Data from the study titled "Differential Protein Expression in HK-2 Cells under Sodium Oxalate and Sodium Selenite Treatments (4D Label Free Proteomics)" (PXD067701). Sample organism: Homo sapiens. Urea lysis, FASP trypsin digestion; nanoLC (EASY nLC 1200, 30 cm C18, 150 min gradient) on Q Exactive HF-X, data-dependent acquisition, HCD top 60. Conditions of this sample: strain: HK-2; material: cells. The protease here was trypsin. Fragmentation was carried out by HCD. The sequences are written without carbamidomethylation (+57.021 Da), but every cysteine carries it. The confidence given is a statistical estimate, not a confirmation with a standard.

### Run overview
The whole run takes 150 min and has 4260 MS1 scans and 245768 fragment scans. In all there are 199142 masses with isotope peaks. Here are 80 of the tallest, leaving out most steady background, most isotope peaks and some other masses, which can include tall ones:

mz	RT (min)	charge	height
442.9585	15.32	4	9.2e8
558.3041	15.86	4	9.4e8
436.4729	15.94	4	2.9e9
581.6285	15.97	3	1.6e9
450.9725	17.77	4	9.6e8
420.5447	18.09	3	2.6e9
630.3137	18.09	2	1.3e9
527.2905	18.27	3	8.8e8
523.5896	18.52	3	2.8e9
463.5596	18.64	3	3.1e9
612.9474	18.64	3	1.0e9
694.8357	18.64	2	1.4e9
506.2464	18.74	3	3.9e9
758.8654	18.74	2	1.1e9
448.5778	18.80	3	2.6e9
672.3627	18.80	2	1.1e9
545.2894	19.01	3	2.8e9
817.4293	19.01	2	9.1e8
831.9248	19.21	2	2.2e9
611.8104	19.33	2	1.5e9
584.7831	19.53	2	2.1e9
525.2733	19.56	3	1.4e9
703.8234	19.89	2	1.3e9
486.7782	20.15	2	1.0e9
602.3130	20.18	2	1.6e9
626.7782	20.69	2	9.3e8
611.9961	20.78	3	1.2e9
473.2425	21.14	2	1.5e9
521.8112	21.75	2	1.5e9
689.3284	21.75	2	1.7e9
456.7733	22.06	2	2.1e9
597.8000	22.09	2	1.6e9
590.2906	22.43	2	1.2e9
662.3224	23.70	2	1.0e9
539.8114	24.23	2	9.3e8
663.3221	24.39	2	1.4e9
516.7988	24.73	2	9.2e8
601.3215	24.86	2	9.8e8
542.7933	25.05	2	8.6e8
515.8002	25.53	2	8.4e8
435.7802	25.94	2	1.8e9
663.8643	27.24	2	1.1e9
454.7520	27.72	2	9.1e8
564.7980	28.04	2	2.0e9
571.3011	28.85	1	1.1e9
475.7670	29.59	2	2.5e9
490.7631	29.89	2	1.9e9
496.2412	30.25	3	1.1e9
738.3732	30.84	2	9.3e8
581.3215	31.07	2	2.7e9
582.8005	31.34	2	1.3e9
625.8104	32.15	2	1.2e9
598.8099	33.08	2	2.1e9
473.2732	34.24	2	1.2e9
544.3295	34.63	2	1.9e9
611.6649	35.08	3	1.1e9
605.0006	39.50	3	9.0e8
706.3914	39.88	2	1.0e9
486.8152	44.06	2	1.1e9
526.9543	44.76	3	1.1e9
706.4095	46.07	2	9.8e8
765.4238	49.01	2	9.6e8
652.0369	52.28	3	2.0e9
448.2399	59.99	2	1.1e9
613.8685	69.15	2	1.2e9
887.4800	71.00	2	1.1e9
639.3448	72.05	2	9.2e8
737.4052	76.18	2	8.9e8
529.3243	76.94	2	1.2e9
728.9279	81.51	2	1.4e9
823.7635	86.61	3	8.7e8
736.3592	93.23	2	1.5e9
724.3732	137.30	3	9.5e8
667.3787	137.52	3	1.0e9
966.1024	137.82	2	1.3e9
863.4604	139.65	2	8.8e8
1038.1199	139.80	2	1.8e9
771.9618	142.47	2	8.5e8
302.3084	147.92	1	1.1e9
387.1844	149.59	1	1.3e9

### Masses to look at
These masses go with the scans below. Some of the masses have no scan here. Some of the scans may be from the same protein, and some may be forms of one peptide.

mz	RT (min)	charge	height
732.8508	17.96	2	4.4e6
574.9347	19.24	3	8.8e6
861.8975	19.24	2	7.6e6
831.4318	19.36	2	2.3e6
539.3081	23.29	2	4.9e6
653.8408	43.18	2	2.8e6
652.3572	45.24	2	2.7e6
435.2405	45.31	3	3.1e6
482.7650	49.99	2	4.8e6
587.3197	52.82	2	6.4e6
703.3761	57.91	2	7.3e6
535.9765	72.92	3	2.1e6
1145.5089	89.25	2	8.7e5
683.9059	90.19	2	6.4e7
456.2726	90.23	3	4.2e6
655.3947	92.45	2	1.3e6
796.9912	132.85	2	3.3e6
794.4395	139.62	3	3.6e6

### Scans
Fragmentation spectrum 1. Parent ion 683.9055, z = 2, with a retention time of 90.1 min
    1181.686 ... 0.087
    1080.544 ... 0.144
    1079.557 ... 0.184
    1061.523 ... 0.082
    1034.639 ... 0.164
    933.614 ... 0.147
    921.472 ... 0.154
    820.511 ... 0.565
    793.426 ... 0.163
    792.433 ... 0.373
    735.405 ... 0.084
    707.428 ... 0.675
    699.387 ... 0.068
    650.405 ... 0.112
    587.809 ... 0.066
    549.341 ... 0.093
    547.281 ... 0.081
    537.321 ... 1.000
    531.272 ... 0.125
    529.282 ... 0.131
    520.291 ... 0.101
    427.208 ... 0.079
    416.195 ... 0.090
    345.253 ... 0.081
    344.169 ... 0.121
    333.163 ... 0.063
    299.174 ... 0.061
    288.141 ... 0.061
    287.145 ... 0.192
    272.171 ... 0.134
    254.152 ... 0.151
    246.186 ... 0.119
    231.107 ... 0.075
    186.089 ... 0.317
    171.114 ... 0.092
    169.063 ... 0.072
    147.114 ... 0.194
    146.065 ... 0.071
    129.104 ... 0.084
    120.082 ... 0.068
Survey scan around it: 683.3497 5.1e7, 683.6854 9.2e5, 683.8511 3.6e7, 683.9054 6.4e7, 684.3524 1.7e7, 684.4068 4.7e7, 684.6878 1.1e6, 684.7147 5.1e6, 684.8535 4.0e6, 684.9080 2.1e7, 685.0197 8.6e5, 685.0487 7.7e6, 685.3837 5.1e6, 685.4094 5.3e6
First choice: GQFTLIGIPPAPR
Certainty: 99%
Other candidates: none close
Fragment annotation: 120.082 (imm(F)) | 169.063 (b2-NH3) | 171.114 (int. IG) | 186.089 (b2) | 272.171 (y2) | 333.163 (b3) | 416.195 (b4-H2O) | 520.291 (y5-NH3) | 529.282 (b5-H2O) | 537.321 (y5) | 650.405 (y6) | 699.387 (b7-H2O) | 707.428 (y7) | 820.511 (y8) | 1034.639 (y10)

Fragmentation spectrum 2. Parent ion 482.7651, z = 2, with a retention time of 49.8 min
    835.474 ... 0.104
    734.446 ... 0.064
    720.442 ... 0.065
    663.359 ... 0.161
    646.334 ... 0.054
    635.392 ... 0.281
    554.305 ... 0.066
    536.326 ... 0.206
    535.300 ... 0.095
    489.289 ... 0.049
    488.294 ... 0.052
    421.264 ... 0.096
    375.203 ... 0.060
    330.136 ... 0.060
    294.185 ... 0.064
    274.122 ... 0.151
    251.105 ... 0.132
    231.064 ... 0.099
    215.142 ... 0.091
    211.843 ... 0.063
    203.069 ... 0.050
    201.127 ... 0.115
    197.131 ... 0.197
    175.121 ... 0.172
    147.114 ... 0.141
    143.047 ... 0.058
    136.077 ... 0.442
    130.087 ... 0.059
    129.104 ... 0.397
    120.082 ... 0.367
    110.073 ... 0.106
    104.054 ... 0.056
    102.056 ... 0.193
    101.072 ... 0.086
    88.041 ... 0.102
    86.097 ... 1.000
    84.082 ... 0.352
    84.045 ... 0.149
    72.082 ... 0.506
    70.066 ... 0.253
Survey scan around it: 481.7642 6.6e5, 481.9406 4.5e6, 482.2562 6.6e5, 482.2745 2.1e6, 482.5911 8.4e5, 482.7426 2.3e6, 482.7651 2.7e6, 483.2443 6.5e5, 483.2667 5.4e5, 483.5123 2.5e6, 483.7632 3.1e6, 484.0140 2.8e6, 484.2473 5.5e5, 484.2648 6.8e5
First choice: DDVVTFIR
Certainty: 50%
Other candidates: none close
Fragment annotation: 72.082 (imm(V)) | 86.097 (imm(L/I)) | 88.041 (a1) | 120.082 (imm(F)) | 175.121 (y1) | 201.127 (int. VT) | 203.069 (a2) | 231.064 (b2) | 330.136 (b3) | 536.326 (y4) | 635.392 (y5)

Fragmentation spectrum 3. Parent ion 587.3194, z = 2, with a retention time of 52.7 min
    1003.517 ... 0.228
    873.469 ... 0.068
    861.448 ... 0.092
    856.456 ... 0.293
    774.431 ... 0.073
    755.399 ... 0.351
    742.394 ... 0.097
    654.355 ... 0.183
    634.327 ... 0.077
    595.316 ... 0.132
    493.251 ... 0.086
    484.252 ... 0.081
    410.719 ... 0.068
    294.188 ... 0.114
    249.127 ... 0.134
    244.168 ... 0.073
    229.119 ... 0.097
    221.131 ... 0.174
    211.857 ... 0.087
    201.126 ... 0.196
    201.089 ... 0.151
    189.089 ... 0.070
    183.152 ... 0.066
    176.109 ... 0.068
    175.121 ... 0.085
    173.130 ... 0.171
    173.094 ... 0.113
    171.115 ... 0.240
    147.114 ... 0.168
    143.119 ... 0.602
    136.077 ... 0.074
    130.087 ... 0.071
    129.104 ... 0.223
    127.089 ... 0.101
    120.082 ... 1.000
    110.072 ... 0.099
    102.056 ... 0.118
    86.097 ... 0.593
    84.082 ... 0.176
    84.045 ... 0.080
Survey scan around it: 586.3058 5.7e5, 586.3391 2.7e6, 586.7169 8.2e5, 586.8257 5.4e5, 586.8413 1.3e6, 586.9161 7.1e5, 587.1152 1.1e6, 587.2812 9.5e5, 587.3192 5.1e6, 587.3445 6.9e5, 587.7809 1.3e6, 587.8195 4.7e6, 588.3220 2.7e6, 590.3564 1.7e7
First choice: GIFTTSSSVFK
Certainty: 99%
Other candidates: none close
Fragment annotation: 84.082 (imm(K-NH3)) | 86.097 (imm(L/I)) | 120.082 (imm(F)) | 129.104 (y1-H2O) | 130.087 (y1-NH3) | 143.119 (a2) | 147.114 (y1) | 171.115 (b2) | 189.089 (int. TS) | 221.131 (int. FT-CO) | 249.127 (int. FT) | 294.188 (y2) | 493.251 (y9-H2O²⁺) | 654.355 (y6) | 755.399 (y7) | 856.456 (y8) | 1003.517 (y9)

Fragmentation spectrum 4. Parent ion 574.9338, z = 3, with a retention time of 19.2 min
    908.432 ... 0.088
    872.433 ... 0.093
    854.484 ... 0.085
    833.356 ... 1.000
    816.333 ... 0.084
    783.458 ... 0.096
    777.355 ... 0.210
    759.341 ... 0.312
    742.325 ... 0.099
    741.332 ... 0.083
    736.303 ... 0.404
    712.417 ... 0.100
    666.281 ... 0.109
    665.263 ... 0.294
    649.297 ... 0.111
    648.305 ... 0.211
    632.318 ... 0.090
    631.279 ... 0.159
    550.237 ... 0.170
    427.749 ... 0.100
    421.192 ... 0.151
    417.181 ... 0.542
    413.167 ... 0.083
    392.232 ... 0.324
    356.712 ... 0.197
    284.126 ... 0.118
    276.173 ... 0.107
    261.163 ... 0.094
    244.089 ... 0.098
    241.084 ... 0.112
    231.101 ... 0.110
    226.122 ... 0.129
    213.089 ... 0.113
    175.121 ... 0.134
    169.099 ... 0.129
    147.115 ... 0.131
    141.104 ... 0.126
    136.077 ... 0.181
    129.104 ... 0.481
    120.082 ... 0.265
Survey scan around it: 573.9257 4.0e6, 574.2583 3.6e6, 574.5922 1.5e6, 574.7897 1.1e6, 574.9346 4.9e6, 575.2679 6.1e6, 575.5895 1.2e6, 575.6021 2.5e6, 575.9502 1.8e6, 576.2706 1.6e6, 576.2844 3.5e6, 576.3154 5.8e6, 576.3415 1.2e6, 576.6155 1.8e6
First choice: EEFKDQLPADECNK
Certainty: 99%
Other candidates: none close
Fragment annotation: 120.082 (imm(F)) | 129.104 (y1-H2O) | 141.104 (int. PA-CO) | 147.115 (y1) | 169.099 (int. PA) | 231.101 (a2) | 241.084 (b2-H2O) | 276.173 (int. FK) | 284.126 (int. PAD) | 417.181 (y7²⁺) | 421.192 (y3) | 550.237 (y4) | 631.279 (b5-H2O) | 649.297 (b5) | 665.263 (y5) | 736.303 (y6) | 759.341 (b6-H2O) | 777.355 (b6) | 816.333 (y7-NH3) | 833.356 (y7) | 872.433 (b7-H2O)

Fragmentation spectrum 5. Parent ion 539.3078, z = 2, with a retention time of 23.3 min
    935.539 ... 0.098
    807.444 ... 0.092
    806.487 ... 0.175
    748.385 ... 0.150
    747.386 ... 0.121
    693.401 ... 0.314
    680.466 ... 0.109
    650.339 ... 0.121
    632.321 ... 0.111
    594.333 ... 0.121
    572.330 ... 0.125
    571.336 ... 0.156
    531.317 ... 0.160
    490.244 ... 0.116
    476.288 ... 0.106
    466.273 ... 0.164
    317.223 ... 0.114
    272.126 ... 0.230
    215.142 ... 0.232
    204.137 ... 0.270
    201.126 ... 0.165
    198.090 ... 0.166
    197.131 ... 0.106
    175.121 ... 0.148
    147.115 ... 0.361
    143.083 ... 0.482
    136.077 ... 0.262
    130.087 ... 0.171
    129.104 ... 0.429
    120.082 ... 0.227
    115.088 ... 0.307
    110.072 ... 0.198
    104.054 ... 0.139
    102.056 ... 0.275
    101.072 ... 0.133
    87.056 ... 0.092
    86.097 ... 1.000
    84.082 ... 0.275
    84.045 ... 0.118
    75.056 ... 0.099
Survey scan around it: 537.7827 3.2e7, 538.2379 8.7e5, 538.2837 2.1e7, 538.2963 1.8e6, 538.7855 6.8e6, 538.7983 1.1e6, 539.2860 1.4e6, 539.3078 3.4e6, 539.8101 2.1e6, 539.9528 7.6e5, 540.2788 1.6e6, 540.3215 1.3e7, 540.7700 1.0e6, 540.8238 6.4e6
First choice: AAEIVQYGVK
Certainty: 99%
Other candidates: none close
Fragment annotation: 84.045 (imm(E-H2O)) | 84.082 (imm(K-NH3)) | 86.097 (imm(L/I)) | 101.072 (imm(Q)) | 102.056 (imm(E)) | 115.088 (a2) | 129.104 (y1-H2O) | 130.087 (y1-NH3) | 136.077 (imm(Y)) | 143.083 (b2) | 147.115 (y1) | 272.126 (b3) | 466.273 (y4) | 594.333 (y5) | 693.401 (y6) | 806.487 (y7) | 935.539 (y8)

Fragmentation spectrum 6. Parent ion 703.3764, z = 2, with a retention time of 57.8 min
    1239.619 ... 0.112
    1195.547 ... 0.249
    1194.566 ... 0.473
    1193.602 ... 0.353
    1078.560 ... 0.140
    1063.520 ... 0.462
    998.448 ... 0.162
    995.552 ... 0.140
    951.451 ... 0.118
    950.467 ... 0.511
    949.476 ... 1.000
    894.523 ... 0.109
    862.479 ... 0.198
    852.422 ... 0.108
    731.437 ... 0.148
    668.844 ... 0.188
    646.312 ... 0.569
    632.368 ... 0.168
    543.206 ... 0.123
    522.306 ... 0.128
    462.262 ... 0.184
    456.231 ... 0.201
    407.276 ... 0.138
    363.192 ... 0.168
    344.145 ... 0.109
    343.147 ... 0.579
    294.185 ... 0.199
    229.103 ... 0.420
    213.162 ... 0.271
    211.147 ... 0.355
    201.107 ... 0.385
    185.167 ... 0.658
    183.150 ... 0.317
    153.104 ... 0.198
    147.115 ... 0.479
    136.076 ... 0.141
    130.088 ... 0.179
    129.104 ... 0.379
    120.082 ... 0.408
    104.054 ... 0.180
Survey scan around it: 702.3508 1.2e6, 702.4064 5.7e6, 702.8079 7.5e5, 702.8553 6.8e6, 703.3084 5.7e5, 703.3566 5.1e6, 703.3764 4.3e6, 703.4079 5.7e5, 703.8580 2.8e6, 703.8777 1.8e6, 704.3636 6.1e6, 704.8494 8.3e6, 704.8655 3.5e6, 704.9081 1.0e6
First choice: VLDSEMVAVVTDK
Certainty: 99%
Other candidates: none close
Fragment annotation: 104.054 (imm(M)) | 129.104 (y1-H2O) | 130.088 (y1-NH3) | 147.115 (y1) | 185.167 (a2) | 213.162 (b2) | 363.192 (y3) | 462.262 (y4) | 632.368 (y6) | 731.437 (y7) | 862.479 (y8) | 1078.560 (y10)

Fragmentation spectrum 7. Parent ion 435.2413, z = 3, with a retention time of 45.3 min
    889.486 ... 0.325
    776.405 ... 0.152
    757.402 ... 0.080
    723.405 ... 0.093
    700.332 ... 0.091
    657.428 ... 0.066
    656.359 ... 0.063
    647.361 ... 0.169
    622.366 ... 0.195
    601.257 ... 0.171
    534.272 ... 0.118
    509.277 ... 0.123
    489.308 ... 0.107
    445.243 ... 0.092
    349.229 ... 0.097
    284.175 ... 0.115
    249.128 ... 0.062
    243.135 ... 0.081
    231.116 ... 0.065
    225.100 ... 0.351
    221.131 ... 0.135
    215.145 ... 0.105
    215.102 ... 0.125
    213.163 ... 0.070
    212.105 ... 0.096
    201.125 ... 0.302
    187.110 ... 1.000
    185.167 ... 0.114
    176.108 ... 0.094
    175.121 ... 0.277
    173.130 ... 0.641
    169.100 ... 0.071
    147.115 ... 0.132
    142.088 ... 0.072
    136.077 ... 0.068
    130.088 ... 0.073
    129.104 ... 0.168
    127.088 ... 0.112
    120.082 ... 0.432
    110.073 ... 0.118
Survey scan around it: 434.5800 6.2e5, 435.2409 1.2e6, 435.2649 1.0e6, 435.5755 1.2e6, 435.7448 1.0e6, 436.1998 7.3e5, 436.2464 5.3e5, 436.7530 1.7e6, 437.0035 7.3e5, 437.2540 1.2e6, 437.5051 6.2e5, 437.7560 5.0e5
First choice: DVTVLELSYHK
Certainty: 99%
Other candidates: none close
Fragment annotation: 110.073 (imm(H)) | 129.104 (y1-H2O) | 130.088 (y1-NH3) | 136.077 (imm(Y)) | 147.115 (y1) | 187.110 (a2) | 215.102 (b2) | 284.175 (y2) | 445.243 (y7²⁺) | 534.272 (y4) | 647.361 (y5) | 776.405 (y6) | 889.486 (y7)

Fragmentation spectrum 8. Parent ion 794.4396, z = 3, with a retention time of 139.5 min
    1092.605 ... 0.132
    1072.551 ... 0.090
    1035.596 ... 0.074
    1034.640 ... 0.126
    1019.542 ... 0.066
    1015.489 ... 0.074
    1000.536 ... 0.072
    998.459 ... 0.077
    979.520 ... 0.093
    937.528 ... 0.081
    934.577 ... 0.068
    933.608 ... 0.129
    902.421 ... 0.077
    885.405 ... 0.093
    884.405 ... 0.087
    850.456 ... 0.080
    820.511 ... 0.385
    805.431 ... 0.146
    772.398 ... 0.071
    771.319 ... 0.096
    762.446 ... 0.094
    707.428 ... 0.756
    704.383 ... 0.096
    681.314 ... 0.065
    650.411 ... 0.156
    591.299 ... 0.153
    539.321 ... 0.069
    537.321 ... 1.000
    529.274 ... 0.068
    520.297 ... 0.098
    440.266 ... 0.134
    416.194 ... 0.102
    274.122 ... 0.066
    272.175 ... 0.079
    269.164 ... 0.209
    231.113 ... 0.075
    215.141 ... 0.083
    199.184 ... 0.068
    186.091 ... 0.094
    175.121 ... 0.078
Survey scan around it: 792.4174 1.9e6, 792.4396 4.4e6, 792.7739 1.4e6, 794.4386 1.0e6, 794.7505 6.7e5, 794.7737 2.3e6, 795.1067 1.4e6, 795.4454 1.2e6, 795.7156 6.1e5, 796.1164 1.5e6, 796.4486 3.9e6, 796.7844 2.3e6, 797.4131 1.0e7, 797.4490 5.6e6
First choice: EMAGDNK[Carbamyl]LLGQFTLIGIPPAPR
Certainty: 35%
Other candidates: none close
Fragment annotation: 175.121 (y1) | 186.091 (int. GQ) | 215.141 (int. TL) | 269.164 (y5²⁺) | 272.175 (y2) | 440.266 (y4) | 520.297 (y5-NH3) | 537.321 (y5) | 650.411 (y6) | 707.428 (y7) | 771.319 (b7-H2O) | 772.398 (b14-H2O²⁺) | 820.511 (y8) | 884.405 (b8-H2O) | 885.405 (b8-H2O iso1) | 902.421 (b8) | 933.608 (y9) | 998.459 (b9-NH3) | 1015.489 (b9) | 1034.640 (y10)

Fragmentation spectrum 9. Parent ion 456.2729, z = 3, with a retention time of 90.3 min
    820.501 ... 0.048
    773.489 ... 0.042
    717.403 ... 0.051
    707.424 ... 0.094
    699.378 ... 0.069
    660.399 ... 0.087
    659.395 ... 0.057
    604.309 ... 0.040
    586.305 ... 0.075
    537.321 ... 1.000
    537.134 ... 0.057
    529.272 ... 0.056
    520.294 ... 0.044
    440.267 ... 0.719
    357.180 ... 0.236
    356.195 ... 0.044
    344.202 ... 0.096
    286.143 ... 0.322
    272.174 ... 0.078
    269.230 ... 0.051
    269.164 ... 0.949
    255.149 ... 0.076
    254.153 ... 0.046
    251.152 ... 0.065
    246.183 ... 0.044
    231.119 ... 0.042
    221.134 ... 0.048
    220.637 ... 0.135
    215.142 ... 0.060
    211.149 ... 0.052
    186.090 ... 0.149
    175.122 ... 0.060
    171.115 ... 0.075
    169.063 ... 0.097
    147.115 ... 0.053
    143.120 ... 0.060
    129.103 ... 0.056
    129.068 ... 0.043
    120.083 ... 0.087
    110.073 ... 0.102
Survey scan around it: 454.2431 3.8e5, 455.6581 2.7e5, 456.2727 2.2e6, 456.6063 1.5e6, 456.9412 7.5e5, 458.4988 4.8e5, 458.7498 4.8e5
Same neutral mass as scan 1, at another charge and at about the same time. The peaks in common include scan 1's b2, y2, y5 and y7.
First choice: GQFTLIGIPPAPR
Certainty: 99%
Other candidates: none close
Fragment annotation: 120.083 (imm(F)) | 143.120 (int. IG-CO) | 169.063 (b2-NH3) | 171.115 (int. IG) | 175.122 (y1) | 186.090 (b2) | 211.149 (int. IP) | 215.142 (int. TL) | 220.637 (y4²⁺) | 255.149 (y2-NH3) | 269.164 (y5²⁺) | 272.174 (y2) | 440.267 (y4) | 520.294 (y5-NH3) | 537.321 (y5) | 707.424 (y7) | 717.403 (b7)

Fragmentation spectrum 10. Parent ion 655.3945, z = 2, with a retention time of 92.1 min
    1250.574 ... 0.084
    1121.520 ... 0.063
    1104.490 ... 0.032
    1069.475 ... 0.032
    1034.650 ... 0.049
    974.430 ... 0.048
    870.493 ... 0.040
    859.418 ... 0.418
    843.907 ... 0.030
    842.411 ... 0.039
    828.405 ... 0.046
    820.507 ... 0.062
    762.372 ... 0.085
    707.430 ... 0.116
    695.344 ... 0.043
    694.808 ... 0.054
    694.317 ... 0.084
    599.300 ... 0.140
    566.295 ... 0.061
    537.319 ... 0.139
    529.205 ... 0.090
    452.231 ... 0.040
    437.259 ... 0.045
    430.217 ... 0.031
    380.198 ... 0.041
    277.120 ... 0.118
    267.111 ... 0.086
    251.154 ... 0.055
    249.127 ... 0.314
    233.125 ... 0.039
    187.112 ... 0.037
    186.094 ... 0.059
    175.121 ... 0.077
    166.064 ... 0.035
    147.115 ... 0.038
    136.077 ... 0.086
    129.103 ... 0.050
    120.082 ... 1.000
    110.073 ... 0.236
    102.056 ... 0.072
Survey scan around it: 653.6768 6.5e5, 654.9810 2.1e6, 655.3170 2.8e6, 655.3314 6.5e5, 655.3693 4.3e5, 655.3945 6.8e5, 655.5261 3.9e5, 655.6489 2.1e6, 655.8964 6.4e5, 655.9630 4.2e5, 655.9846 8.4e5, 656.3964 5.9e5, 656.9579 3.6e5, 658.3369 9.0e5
Relative to scan 1, this peptide measures about 57.02 Da lighter. Shared peaks include scan 1's y5, y7, y8 and y10.
First choice: QFTLIGIPPAPR
Certainty: 70%
Other candidates: none close
Fragment annotation: 120.082 (imm(F)) | 175.121 (y1) | 537.319 (y5) | 707.430 (y7) | 820.507 (y8) | 1034.650 (y10)

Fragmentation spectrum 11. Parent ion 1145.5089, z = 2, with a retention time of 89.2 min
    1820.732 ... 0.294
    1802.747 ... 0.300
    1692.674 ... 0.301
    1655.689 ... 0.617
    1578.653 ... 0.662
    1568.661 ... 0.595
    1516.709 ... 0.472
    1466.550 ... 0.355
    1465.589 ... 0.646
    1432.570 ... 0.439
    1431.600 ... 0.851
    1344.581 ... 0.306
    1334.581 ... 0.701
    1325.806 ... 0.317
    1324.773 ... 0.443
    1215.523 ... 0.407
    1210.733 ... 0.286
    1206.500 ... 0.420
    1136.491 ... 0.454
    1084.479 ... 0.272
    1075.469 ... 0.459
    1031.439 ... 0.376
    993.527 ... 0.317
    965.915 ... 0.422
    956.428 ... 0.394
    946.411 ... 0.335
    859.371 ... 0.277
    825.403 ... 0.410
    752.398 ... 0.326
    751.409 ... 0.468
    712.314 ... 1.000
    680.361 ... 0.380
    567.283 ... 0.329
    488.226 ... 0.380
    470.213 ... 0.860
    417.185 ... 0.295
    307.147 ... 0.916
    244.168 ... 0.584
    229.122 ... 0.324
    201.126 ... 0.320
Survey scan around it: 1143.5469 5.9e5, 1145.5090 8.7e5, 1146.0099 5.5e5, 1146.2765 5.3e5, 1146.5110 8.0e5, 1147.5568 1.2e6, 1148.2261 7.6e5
First choice: DIMGAFSHSEMQMINQYCK
Certainty: 99%
Other candidates: none close
Fragment annotation: 201.126 (a2) | 229.122 (b2) | 307.147 (y2) | 417.185 (b4) | 470.213 (y3) | 488.226 (b5) | 712.314 (y5) | 825.403 (y6) | 859.371 (b8) | 946.411 (b9) | 956.428 (y7) | 965.915 (y16²⁺) | 1031.439 (y17²⁺) | 1075.469 (b10) | 1084.479 (y8) | 1136.491 (precursor-H2O²⁺) | 1206.500 (b11) | 1215.523 (y9) | 1344.581 (y10) | 1431.600 (y11) | 1465.589 (b13) | 1568.661 (y12) | 1578.653 (b14) | 1655.689 (y13) | 1802.747 (y14)

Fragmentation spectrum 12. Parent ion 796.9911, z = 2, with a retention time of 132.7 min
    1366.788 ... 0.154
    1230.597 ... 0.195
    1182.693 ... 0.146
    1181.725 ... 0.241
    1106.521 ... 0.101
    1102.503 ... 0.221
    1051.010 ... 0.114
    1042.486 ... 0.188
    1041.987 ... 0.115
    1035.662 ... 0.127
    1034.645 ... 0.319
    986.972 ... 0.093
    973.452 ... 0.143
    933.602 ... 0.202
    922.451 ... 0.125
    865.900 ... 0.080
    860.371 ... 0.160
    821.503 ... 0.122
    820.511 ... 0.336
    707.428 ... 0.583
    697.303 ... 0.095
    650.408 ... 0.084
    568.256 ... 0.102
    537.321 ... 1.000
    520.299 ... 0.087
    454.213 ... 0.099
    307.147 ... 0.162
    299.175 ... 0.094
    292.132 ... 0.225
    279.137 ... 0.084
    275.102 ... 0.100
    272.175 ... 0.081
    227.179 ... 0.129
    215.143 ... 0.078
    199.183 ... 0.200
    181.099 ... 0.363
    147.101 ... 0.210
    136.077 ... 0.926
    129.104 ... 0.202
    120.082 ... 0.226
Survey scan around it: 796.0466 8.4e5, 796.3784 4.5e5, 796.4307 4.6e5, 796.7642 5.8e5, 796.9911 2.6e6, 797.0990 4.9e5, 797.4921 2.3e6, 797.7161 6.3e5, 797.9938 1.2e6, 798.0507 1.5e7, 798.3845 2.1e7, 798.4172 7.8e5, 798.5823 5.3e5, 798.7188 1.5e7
Against scan 9, this peptide measures about 226.17 Da heavier. The peaks in common include that scan's y2, y5 and y7.
First choice: LLGQFTLIGIPPAPR
Certainty: 99%
Other candidates: none close
Fragment annotation: 120.082 (imm(F)) | 199.183 (a2) | 215.143 (int. TL) | 227.179 (b2) | 272.175 (y2) | 299.175 (int. LGQ) | 520.299 (y5-NH3) | 537.321 (y5) | 650.408 (y6) | 707.428 (y7) | 820.511 (y8) | 933.602 (y9) | 1034.645 (y10) | 1181.725 (y11) | 1366.788 (y13)

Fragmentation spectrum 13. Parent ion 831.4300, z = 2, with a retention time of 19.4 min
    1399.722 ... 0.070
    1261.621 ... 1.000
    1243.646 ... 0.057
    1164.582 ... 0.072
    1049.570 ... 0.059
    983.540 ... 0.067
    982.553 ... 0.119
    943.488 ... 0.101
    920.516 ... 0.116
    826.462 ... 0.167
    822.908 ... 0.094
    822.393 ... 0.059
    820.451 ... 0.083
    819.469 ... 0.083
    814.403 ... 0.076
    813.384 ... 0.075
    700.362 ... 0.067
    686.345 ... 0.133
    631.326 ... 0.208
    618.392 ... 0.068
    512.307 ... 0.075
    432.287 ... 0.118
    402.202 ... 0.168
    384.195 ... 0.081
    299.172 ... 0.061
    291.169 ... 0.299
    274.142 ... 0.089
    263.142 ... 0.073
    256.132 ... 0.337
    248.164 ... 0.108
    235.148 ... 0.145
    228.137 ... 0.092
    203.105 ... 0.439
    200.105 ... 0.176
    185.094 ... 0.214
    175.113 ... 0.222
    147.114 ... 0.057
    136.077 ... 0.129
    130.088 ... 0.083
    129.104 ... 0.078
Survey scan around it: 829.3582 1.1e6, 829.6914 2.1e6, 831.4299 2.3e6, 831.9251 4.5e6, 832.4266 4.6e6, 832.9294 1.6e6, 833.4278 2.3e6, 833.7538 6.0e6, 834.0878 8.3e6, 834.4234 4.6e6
First choice: YVSSNEGVSQVSLHR
Certainty: 40%
Other candidates: none close
Fragment annotation: 136.077 (imm(Y)) | 235.148 (a2) | 263.142 (b2) | 700.362 (y13²⁺) | 822.908 (precursor-NH3²⁺) | 826.462 (y7) | 982.553 (y9)

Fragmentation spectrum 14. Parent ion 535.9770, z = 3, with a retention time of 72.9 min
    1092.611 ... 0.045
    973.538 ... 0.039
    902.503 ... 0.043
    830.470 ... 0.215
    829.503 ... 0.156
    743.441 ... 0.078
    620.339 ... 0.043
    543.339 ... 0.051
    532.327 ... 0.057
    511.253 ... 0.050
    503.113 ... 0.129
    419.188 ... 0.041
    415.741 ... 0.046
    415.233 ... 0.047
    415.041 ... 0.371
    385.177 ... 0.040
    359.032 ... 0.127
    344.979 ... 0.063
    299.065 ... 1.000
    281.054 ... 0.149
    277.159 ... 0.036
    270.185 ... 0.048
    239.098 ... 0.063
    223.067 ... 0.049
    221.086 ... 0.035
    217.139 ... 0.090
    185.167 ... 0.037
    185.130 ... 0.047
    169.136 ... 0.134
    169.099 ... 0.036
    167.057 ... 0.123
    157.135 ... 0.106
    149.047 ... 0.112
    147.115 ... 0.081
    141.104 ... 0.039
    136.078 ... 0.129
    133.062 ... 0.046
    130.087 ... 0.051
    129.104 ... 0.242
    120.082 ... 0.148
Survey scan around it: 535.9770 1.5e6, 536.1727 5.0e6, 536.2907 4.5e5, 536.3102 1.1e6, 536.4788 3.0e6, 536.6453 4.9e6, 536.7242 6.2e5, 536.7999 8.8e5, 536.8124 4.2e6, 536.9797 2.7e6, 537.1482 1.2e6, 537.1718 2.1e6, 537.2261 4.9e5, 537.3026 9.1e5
First choice: LMGVIYVPLTDKEK
Certainty: 35%
Other candidates: none close
Fragment annotation: 129.104 (y1-H2O) | 130.087 (y1-NH3) | 136.078 (imm(Y)) | 147.115 (y1) | 217.139 (a2) | 415.741 (y7²⁺) | 830.470 (y7) | 1092.611 (y9)

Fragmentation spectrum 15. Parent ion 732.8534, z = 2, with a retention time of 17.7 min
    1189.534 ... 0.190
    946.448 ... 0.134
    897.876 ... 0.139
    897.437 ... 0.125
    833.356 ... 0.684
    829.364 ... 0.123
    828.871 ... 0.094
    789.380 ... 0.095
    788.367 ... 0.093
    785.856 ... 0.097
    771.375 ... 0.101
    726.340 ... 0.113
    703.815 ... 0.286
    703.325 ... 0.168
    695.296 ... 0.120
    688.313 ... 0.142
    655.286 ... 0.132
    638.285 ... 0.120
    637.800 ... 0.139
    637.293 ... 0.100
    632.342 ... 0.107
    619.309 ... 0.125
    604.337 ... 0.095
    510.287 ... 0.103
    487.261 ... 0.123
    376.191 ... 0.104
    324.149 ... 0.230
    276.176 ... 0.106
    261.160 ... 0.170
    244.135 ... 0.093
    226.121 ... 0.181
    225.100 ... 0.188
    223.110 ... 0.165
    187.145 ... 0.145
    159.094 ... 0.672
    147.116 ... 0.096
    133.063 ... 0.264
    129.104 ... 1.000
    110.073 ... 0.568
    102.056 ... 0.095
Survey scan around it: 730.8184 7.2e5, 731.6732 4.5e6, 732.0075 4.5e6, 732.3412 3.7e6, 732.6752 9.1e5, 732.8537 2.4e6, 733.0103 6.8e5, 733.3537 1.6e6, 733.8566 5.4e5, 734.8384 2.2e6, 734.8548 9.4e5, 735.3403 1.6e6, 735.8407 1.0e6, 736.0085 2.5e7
First choice: FKDQLPADECNK
Certainty: 85%
Other candidates: none close
Fragment annotation: 102.056 (imm(E)) | 129.104 (y1-H2O) | 147.116 (y1) | 244.135 (y2-NH3) | 261.160 (y2) | 276.176 (b2) | 632.342 (b5) | 833.356 (y7) | 946.448 (y8) | 1189.534 (y10)

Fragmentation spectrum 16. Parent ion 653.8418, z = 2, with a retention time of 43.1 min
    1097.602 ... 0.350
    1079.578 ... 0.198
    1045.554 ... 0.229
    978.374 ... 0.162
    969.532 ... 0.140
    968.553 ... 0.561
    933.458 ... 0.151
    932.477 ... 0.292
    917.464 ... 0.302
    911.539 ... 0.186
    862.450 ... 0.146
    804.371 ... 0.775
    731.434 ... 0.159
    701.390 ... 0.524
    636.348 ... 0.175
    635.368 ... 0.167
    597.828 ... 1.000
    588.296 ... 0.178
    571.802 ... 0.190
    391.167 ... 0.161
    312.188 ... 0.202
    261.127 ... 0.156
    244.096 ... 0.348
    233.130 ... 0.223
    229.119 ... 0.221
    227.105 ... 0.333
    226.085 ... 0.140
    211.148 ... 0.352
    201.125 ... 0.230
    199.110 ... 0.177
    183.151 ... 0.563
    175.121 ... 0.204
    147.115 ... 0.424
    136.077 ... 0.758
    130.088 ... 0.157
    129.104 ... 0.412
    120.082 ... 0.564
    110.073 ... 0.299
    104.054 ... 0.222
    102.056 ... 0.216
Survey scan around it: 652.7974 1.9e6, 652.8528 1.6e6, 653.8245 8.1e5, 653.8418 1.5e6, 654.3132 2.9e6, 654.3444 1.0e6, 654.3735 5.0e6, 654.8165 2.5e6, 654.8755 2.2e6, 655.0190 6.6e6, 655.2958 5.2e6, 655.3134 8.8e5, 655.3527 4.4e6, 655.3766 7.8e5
First choice: LDSEMVAVVTDK
Certainty: 50%
Other candidates: none close
Fragment annotation: 102.056 (imm(E)) | 104.054 (imm(M)) | 129.104 (y1-H2O) | 130.088 (y1-NH3) | 147.115 (y1) | 201.125 (a2) | 229.119 (b2) | 588.296 (y11-H2O²⁺) | 731.434 (y7)

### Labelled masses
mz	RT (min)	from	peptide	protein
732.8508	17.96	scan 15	FKDQLPADECNK	HSPA9
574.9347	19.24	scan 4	EEFKDQLPADECNK	HSPA9
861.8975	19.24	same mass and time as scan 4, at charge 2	EEFKDQLPADECNK	HSPA9
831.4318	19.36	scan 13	YVSSNEGVSQVSLHR (only a guess)	SEMA3C, if the peptide is right
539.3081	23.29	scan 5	AAEIVQYGVK	SEMA3C
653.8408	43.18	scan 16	LDSEMVAVVTDK (only a guess)	SEMA3C, if the peptide is right
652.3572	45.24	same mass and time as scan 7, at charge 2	DVTVLELSYHK	CDC73
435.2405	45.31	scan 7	DVTVLELSYHK	CDC73
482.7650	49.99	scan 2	DDVVTFIR (uncertain)	SEMA3C, if the peptide is right
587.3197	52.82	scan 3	GIFTTSSSVFK	SEMA3C
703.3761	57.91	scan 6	VLDSEMVAVVTDK	SEMA3C
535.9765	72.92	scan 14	LMGVIYVPLTDKEK (only a guess)	PCMT1, if the peptide is right
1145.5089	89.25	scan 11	DIMGAFSHSEMQMINQYCK	SEMA3C
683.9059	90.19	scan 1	GQFTLIGIPPAPR	HSPA9
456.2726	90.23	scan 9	GQFTLIGIPPAPR	HSPA9
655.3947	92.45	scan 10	QFTLIGIPPAPR (uncertain)	HSPA9, if the peptide is right
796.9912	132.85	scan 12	LLGQFTLIGIPPAPR	HSPA9
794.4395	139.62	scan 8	EMAGDNK[Carbamyl]LLGQFTLIGIPPAPR (only a guess)	HSPA9, if the peptide is right

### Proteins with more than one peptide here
- Scans 1, 4, 9, 12 and 15: 4 peptides of Stress-70 protein, mitochondrial (HSPA9, P38646). These scans cover residues 499-513 and 597-610 of its 679 residues. Scans 8 and 10 may belong here too.
- Scans 3, 5, 6 and 11: 4 peptides of Semaphorin-3C (SEMA3C, Q99985). These scans cover residues 323-333, 575-584, 661-673 and 692-710 of its 751 residues. Scans 2, 13 and 16 may belong here too.